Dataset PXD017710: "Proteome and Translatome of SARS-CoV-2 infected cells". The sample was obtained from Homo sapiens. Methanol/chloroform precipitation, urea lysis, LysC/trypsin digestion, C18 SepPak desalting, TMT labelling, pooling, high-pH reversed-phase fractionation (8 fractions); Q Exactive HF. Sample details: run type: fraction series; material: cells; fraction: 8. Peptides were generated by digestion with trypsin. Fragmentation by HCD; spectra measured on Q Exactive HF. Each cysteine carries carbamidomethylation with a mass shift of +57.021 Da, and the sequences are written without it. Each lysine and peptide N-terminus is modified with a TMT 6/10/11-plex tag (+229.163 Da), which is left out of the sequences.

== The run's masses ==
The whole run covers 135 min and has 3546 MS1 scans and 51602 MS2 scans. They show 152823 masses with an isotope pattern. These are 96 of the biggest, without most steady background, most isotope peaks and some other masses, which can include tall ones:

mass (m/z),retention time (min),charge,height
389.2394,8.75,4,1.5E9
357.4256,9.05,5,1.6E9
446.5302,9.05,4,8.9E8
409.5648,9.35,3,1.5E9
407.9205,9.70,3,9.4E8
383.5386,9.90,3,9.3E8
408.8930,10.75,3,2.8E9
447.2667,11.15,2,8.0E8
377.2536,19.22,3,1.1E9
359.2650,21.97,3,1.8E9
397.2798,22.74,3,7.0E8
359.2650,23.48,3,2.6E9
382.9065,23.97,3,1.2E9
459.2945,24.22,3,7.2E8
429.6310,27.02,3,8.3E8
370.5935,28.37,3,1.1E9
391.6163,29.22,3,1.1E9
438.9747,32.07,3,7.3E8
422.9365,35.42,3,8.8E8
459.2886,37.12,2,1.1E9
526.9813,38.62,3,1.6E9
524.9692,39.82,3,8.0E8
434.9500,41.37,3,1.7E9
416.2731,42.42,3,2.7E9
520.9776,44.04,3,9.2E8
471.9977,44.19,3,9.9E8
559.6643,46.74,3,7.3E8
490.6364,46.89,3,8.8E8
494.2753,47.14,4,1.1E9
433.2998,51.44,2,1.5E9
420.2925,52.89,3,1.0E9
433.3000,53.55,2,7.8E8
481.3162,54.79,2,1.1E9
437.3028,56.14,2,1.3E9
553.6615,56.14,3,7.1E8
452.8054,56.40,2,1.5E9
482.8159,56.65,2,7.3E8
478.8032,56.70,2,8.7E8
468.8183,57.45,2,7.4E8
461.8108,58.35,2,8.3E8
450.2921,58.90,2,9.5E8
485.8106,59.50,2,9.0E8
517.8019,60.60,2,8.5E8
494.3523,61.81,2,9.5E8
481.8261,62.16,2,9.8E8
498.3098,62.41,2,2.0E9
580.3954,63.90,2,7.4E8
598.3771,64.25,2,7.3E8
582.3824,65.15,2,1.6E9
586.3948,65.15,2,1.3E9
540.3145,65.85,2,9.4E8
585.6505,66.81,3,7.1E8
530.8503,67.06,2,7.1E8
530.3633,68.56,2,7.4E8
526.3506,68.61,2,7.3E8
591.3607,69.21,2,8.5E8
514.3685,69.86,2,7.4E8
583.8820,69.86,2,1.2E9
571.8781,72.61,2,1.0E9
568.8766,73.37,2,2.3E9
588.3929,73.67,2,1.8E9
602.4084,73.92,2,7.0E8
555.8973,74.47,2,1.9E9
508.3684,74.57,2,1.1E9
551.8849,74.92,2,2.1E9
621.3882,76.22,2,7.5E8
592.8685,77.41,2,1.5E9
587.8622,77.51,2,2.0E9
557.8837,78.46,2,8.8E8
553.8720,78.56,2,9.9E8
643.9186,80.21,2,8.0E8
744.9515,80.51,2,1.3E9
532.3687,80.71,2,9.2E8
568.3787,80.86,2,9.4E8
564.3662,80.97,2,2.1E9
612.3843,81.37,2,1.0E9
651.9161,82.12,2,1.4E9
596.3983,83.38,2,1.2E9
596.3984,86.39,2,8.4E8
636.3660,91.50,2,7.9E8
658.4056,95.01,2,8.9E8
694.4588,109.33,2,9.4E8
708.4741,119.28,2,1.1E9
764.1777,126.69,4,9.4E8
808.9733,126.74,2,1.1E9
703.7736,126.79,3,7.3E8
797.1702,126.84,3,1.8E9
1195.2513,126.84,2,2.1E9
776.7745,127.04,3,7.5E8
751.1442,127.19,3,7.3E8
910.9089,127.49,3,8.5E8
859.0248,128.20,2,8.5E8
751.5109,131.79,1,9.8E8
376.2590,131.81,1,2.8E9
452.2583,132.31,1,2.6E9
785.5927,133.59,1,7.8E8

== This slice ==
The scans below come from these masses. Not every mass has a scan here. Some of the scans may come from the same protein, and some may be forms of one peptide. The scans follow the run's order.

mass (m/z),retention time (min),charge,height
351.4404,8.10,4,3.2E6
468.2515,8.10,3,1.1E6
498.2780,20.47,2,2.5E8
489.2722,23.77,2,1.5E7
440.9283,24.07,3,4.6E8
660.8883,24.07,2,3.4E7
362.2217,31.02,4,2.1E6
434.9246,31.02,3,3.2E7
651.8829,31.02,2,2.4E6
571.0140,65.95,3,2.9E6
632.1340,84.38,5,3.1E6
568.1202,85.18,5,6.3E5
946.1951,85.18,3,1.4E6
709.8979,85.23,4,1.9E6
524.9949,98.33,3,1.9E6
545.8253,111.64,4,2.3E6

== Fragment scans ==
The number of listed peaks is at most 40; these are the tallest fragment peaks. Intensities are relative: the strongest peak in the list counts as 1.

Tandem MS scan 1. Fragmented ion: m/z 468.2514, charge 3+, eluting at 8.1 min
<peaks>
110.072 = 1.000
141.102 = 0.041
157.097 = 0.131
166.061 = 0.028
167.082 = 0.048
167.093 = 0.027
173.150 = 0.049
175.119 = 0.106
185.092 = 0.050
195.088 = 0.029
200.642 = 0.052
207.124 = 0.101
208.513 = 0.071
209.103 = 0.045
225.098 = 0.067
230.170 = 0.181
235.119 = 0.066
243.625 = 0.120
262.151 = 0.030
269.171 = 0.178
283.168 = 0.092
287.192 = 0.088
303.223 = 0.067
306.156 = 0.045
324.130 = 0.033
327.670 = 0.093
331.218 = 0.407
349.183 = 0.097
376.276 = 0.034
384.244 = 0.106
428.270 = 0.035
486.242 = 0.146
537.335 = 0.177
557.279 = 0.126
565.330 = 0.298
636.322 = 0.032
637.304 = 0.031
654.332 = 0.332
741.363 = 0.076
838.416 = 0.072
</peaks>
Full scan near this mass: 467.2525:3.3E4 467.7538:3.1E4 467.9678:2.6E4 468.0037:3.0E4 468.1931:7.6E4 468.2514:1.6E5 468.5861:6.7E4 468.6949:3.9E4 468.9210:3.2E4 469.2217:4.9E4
Leading candidate: TPHPSPAHSSR
Estimated confidence: near certain, 99%
Runners-up: none found
Fragment annotation: y1 = 175.119; y2 = 262.151; y3 = 349.183; y4 = 486.242; y4++ = 243.625; y5 = 557.279; y6 = 654.332; y6++ = 327.670; y7 = 741.363; y8 = 838.416; b1 = 331.218; b2 = 428.270; b3 = 565.330; b3++ = 283.168; y6-H2O = 636.322; y6-NH3 = 637.304; a1 = 303.223; a3 = 537.335; internal PS-CO = 157.097; internal PS-H2O = 167.082; internal PS = 185.092; internal PH-CO = 207.124; internal AH = 209.103; internal HS = 225.098; internal PH = 235.119; internal PAH = 306.156; imm H = 110.072; cleaved tag = 230.170

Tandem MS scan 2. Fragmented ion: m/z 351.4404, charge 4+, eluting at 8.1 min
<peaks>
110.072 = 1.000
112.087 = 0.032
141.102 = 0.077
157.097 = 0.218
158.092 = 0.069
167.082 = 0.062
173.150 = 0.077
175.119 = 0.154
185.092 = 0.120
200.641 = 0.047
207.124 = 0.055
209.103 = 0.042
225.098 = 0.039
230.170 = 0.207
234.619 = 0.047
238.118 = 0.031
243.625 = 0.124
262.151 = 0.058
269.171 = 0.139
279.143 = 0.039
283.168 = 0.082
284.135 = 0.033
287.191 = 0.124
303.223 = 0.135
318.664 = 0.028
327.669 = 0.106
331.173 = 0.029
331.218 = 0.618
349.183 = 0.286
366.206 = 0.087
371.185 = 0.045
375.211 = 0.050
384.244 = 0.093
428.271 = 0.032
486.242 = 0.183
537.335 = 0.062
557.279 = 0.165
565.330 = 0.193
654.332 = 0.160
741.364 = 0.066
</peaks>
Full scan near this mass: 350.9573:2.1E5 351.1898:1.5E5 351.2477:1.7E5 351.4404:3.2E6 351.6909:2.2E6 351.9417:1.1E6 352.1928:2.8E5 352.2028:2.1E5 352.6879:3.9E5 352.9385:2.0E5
The same neutral mass as scan 1, in a different charge state and at about the same time. The peaks in common include scan 1's y2, y3, y4, y4++, y5, y6, y6++ and y7.
Leading candidate: TPHPSPAHSSR
Estimated confidence: near certain, 99%
Runners-up: none found
Fragment annotation: y1 = 175.119; y2 = 262.151; y3 = 349.183; y4 = 486.242; y4++ = 243.625; y5 = 557.279; y5++ = 279.143; y6 = 654.332; y6++ = 327.669; y7 = 741.364; y7++ = 371.185; b1 = 331.218; b2 = 428.271; b3 = 565.330; b3++ = 283.168; b5++ = 375.211; y1-NH3 = 158.092; y3-H2O = 331.173; y4-H2O++ = 234.619; y6-H2O++ = 318.664; b5-H2O++ = 366.206; a1 = 303.223; a3 = 537.335; internal PS-CO = 157.097; internal PS-H2O = 167.082; internal PS = 185.092; internal AH = 209.103; internal HS = 225.098; imm H = 110.072; imm R-NH3 = 112.087; cleaved tag = 230.170

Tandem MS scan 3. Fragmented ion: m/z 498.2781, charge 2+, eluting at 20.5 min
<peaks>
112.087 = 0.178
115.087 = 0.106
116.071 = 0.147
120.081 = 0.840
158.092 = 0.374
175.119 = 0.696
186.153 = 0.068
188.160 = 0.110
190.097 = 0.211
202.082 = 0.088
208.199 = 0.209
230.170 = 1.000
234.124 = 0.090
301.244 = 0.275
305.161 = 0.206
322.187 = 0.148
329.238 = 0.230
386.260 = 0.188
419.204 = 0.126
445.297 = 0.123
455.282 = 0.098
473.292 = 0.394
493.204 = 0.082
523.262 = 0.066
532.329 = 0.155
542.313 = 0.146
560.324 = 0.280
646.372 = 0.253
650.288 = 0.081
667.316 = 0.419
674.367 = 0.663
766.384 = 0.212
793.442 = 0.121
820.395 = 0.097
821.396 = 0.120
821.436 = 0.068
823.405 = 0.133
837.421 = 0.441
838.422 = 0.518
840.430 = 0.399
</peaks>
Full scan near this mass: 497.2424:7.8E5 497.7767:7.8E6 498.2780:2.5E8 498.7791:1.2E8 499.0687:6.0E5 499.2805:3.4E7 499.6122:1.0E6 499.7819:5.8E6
Leading candidate: VGSSNFR
Estimated confidence: near certain, 99%
Runners-up: none found
Fragment annotation: y1 = 175.119; y2 = 322.187; y4 = 523.262; y6 = 667.316; b1 = 329.238; b2 = 386.260; b3 = 473.292; b4 = 560.324; b5 = 674.367; b6 = 821.436; y1-NH3 = 158.092; y2-NH3 = 305.161; y3-NH3 = 419.204; y6-NH3 = 650.288; b3-H2O = 455.282; b4-H2O = 542.313; a1 = 301.244; a3 = 445.297; a4 = 532.329; a5 = 646.372; a6 = 793.442; internal SN = 202.082; imm R-NH3 = 112.087; imm F = 120.081; cleaved tag = 230.170

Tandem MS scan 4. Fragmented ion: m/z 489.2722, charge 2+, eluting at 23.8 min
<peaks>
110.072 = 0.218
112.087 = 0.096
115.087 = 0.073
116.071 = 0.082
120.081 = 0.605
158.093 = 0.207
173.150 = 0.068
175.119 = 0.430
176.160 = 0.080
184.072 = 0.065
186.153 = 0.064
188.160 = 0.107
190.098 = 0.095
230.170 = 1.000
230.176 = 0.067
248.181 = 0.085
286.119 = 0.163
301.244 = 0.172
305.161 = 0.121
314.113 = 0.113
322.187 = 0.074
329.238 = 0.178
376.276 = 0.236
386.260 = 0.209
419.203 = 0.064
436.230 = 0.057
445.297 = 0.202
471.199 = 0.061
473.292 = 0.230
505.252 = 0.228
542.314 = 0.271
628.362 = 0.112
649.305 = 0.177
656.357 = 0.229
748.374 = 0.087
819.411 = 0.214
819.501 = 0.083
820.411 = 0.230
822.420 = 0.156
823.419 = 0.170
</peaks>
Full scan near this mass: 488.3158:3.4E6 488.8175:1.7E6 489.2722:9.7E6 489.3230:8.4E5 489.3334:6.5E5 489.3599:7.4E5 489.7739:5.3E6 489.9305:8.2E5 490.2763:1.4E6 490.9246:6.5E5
Relative to scan 3, the neutral mass is about 18.01 Da lighter. Shared peaks include scan 3's b1, b2, b3, y1 and y2. Moved by the same mass: scan 3's b4 to 542.314, b5 to 656.357, y4 to 505.252, y6 to 649.305.
Leading candidate: VGSS[Dehydrated]NFR
Estimated confidence: very likely, 90%
Runners-up: none found
Fragment annotation: y1 = 175.119; y2 = 322.187; y3 = 436.230; y4 = 505.252; y6 = 649.305; b1 = 329.238; b2 = 386.260; b3 = 473.292; b4 = 542.314; b5 = 656.357; y1-NH3 = 158.093; y2-NH3 = 305.161; y3-NH3 = 419.203; a1 = 301.244; a3 = 445.297; a5 = 628.362; internal S[Dehydrated]N = 184.072; imm R-NH3 = 112.087; imm F = 120.081; cleaved tag = 230.170

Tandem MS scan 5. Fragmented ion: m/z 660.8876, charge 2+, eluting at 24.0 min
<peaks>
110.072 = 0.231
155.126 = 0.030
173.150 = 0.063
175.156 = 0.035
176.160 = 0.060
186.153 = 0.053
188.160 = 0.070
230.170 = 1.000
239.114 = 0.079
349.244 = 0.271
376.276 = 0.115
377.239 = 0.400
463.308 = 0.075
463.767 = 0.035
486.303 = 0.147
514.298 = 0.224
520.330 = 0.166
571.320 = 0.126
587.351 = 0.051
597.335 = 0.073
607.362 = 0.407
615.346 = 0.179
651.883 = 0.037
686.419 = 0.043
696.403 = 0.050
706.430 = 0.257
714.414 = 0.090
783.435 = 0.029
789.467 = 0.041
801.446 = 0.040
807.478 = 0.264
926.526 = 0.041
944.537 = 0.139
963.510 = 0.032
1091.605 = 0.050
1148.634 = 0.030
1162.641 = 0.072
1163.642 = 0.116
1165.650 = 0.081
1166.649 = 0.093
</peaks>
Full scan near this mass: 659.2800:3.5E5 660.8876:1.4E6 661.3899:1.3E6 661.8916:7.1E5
Leading candidate: FHTVSGSK
Estimated confidence: near certain, 99%
Runners-up: none found
Fragment annotation: y1 = 376.276; y2 = 463.308; y3 = 520.330; y4 = 607.362; y5 = 706.430; y6 = 807.478; y7 = 944.537; b1 = 377.239; b2 = 514.298; b3 = 615.346; b4 = 714.414; b5 = 801.446; y6-H2O = 789.467; y7-H2O = 926.526; y7-H2O++ = 463.767; b3-H2O = 597.335; b4-H2O = 696.403; b5-H2O = 783.435; a1 = 349.244; a2 = 486.303; a3 = 587.351; a4 = 686.419; p-H2O++ = 651.883; internal HT = 239.114; imm H = 110.072; cleaved tag = 230.170

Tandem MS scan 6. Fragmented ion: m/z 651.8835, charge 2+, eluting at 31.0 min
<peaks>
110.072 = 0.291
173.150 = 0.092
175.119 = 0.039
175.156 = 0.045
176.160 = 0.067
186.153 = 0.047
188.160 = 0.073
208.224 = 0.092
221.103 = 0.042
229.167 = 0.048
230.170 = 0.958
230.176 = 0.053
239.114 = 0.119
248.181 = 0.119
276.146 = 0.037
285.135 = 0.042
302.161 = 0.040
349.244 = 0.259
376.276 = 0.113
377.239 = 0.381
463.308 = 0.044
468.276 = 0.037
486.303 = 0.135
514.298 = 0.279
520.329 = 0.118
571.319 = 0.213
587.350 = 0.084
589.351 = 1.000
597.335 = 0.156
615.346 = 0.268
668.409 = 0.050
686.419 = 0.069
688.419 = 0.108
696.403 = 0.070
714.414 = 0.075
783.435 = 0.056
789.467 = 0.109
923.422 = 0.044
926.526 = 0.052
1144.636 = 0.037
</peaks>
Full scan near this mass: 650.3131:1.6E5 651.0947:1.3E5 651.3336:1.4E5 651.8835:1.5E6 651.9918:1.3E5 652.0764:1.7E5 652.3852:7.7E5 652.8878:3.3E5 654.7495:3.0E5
Compared with scan 5, the neutral mass is about 18.01 Da lighter. The peaks in common include scan 5's b1, b2, b3, b4, y1, y2 and y3. Moved by the same mass: that scan's b5 to 783.435, y4 to 589.351, y5 to 688.419, y6 to 789.467, y7 to 926.526.
Leading candidate: FHTVS[Dehydrated]GSK
Estimated confidence: very likely, 90%
Runners-up: none found
Fragment annotation: y1 = 376.276; y2 = 463.308; y3 = 520.329; y4 = 589.351; y5 = 688.419; y6 = 789.467; y7 = 926.526; b1 = 377.239; b2 = 514.298; b3 = 615.346; b4 = 714.414; b5 = 783.435; b3-H2O = 597.335; b4-H2O = 696.403; a1 = 349.244; a2 = 486.303; a3 = 587.350; a4 = 686.419; internal HT-H2O = 221.103; internal HT = 239.114; imm H = 110.072; cleaved tag = 230.170

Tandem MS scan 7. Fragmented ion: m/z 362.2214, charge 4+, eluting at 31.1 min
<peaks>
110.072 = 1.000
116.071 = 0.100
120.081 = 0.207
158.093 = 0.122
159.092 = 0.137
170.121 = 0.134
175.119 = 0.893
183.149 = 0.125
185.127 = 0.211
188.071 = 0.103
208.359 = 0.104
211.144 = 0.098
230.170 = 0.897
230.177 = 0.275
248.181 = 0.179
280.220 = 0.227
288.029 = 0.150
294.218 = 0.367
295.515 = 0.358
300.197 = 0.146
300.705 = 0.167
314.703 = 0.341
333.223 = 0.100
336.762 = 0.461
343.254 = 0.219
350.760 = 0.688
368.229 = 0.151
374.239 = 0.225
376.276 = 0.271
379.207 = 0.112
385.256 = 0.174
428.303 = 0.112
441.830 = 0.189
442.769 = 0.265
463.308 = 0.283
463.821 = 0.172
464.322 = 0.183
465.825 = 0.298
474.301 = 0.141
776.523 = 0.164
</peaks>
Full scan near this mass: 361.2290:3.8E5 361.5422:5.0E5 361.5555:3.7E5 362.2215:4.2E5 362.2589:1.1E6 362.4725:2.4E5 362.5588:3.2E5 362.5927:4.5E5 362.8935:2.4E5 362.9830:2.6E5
Leading candidate: no reliable match

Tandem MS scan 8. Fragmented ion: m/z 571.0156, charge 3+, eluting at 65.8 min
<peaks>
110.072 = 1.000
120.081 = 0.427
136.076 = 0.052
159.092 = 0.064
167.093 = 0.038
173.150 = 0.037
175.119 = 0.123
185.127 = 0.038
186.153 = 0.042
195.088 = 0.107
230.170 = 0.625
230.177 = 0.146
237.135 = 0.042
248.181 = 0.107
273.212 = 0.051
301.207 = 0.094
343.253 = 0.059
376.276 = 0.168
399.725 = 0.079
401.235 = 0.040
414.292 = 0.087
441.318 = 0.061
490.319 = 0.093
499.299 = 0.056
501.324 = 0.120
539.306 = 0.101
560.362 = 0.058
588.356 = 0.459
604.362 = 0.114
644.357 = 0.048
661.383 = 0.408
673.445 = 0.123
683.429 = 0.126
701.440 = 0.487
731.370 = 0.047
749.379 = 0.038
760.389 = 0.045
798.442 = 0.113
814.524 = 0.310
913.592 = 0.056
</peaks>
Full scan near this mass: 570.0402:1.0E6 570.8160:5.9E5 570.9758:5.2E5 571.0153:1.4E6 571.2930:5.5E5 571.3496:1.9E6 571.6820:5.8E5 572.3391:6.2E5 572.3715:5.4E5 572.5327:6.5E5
Leading candidate: ALSSLLVHGNNK
Estimated confidence: near certain, 99%
Runners-up: none found
Fragment annotation: y1 = 376.276; y2 = 490.319; y3 = 604.362; y4 = 661.383; y5 = 798.442; y5++ = 399.725; b1 = 301.207; b2 = 414.292; b3 = 501.324; b4 = 588.356; b5 = 701.440; b6 = 814.524; b7 = 913.592; y4-NH3 = 644.357; b5-H2O = 683.429; a1 = 273.212; a4 = 560.362; a5 = 673.445; internal HG-CO = 167.093; internal HG = 195.088; internal VH = 237.135; imm H = 110.072; cleaved tag = 230.170

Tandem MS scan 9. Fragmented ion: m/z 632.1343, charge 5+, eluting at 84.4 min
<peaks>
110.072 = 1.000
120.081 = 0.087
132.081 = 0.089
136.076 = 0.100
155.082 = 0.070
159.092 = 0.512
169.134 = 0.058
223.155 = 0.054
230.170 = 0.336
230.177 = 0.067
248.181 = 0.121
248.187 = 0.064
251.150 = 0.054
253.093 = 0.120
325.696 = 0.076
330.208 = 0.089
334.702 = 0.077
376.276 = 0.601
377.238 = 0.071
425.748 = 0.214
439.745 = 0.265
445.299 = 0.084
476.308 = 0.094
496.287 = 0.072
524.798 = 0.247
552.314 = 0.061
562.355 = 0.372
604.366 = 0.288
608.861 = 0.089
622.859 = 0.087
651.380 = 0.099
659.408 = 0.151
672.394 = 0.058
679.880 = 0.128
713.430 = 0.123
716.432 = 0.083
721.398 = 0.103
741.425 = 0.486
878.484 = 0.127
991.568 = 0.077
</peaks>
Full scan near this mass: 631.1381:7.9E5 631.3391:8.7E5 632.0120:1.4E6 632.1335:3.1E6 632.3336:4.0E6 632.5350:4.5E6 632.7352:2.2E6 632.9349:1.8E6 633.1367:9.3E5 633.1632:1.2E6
Leading candidate: FVQHHIGPVNTWMGLHDQNGPWK
Estimated confidence: near certain, 99%
Runners-up: none found
Fragment annotation: y1 = 376.276; y2 = 562.355; y3 = 659.408; y3++ = 330.208; y4 = 716.432; b1 = 377.238; b2 = 476.308; b3 = 604.366; b4 = 741.425; b5 = 878.484; b5++ = 439.745; b6 = 991.568; b6++ = 496.287; b7++ = 524.798; b9++ = 622.859; b10++ = 679.880; b11-H2O++ = 721.398; a4 = 713.430; internal GP = 155.082; internal HI-CO = 223.155; internal HI = 251.150; internal HD = 253.093; imm H = 110.072; imm F = 120.081; imm W = 159.092; cleaved tag = 230.170

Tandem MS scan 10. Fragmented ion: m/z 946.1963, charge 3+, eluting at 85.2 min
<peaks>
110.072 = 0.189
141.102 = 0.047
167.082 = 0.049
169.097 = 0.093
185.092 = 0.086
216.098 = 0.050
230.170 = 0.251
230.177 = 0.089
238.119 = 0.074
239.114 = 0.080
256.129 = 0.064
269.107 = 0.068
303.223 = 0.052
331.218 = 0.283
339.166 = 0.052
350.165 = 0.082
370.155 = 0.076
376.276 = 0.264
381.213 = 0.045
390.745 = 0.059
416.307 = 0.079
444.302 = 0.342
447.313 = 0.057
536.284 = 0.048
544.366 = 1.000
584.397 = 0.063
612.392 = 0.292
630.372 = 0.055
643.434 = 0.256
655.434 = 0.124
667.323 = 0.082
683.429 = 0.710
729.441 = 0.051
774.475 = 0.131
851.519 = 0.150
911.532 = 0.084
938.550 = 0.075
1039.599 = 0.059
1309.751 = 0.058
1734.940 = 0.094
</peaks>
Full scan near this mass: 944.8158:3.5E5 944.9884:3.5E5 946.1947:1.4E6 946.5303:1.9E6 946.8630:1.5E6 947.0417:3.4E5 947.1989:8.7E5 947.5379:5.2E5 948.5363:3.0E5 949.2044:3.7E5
Leading candidate: TLPAAPASTNTTATPSLTHMVPAK
Estimated confidence: near certain, 99%
Runners-up: none found
Fragment annotation: y1 = 376.276; y2 = 447.313; y3 = 544.366; y4 = 643.434; y5 = 774.475; y6 = 911.532; y10 = 1309.751; b1 = 331.218; b2 = 444.302; b4 = 612.392; b5 = 683.429; b7 = 851.519; b8 = 938.550; b9 = 1039.599; a1 = 303.223; a2 = 416.307; a4 = 584.397; a5 = 655.434; internal PA-CO = 141.102; internal PS-H2O = 167.082; internal PA = 169.097; internal PS = 185.092; internal TN = 216.098; internal PAS-H2O = 238.119; internal TH = 239.114; internal PAS = 256.129; internal HM = 269.107; internal THM = 370.155; internal PSLTH = 536.284; internal PSLTHM = 667.323; imm H = 110.072; cleaved tag = 230.170

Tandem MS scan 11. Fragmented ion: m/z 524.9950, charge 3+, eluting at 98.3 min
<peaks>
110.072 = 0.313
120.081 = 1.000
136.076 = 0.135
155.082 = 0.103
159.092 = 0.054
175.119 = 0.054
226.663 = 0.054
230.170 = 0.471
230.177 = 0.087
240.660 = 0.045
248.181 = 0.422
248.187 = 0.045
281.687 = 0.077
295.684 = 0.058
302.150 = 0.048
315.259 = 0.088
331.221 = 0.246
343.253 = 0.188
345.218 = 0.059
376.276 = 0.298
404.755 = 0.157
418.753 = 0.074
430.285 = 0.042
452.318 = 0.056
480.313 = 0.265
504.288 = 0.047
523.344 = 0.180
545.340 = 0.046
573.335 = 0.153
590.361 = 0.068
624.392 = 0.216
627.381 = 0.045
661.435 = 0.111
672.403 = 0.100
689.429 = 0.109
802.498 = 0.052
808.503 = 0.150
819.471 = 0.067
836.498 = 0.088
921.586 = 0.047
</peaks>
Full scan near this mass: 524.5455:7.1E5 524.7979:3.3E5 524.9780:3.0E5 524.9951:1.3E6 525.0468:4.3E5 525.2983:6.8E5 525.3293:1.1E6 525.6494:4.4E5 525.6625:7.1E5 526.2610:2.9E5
Leading candidate: RGFVFITFK
Estimated confidence: near certain, 99%
Runners-up: none found
Fragment annotation: y1 = 376.276; y2 = 523.344; y3 = 624.392; b3 = 590.361; b3++ = 295.684; b4 = 689.429; b4++ = 345.218; b5 = 836.498; b5++ = 418.753; b3-NH3 = 573.335; b4-NH3 = 672.403; b5-NH3 = 819.471; a4 = 661.435; a5 = 808.503; imm F = 120.081; cleaved tag = 230.170

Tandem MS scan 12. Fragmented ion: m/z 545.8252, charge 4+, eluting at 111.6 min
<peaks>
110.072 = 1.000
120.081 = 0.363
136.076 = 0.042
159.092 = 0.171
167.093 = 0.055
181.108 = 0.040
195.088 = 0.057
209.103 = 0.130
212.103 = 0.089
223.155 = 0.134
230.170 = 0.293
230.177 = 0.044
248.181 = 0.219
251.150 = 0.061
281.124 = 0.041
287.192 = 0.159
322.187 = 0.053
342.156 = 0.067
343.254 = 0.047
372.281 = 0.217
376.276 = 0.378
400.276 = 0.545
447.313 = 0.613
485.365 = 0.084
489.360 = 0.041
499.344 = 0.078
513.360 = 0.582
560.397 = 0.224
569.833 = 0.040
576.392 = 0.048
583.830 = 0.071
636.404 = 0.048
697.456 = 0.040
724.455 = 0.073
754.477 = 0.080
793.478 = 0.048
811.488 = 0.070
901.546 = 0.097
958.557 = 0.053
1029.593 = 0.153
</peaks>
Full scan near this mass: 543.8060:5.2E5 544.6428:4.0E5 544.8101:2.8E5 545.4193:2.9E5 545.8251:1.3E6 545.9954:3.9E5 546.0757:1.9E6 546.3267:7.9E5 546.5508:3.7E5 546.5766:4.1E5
Leading candidate: GIIPNSFAHIFGHIAK
Estimated confidence: near certain, 99%
Runners-up: none found
Fragment annotation: y1 = 376.276; y2 = 447.313; y3 = 560.397; y4 = 697.456; y5 = 754.477; y6 = 901.546; b1 = 287.192; b2 = 400.276; b3 = 513.360; b5 = 724.455; b6 = 811.488; b7 = 958.557; b8 = 1029.593; b9++ = 583.830; b6-H2O = 793.478; a2 = 372.281; a3 = 485.365; internal GH-CO = 167.093; internal AH-CO = 181.108; internal GH = 195.088; internal AH = 209.103; internal PN = 212.103; internal HI-CO = 223.155; internal HI = 251.150; internal AHI = 322.187; internal FGH = 342.156; imm H = 110.072; imm F = 120.081; cleaved tag = 230.170

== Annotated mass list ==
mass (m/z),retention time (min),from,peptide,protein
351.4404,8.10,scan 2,TPHPSPAHSSR,RIPOR1
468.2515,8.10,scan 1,TPHPSPAHSSR,RIPOR1
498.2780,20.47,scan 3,VGSSNFR,KRT8 (or a close relative)
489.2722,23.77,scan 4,VGSS[Dehydrated]NFR,KRT8 (or a close relative)
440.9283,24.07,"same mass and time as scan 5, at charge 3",FHTVSGSK,HNRNPAB
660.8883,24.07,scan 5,FHTVSGSK,HNRNPAB
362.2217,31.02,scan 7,no label,-
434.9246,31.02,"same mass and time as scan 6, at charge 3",FHTVS[Dehydrated]GSK,HNRNPAB
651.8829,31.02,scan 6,FHTVS[Dehydrated]GSK,HNRNPAB
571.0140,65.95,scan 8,ALSSLLVHGNNK,RIPOR1
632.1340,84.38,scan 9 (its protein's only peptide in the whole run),FVQHHIGPVNTWMGLHDQNGPWK,ASGR1 (rests on one peptide)
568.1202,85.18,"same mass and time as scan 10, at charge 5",TLPAAPASTNTTATPSLTHMVPAK,PHACTR4
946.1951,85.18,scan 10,TLPAAPASTNTTATPSLTHMVPAK,PHACTR4
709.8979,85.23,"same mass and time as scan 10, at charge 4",TLPAAPASTNTTATPSLTHMVPAK,PHACTR4
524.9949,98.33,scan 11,RGFVFITFK,HNRNPAB
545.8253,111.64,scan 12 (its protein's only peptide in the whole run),GIIPNSFAHIFGHIAK,KIF3A (rests on one peptide)

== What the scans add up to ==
- Scans 1, 2 and 8: 2 peptides of Rho family-interacting cell polarization regulator 1 (RIPOR1, Q6ZS17). These scans cover residues 728-738 and 1101-1112 of its 1223 residues.
- Scans 5, 6 and 11: 2 peptides of Heterogeneous nuclear ribonucleoprotein A/B (HNRNPAB, Q99729). These scans cover residues 195-203 and 216-223 of its 332 residues.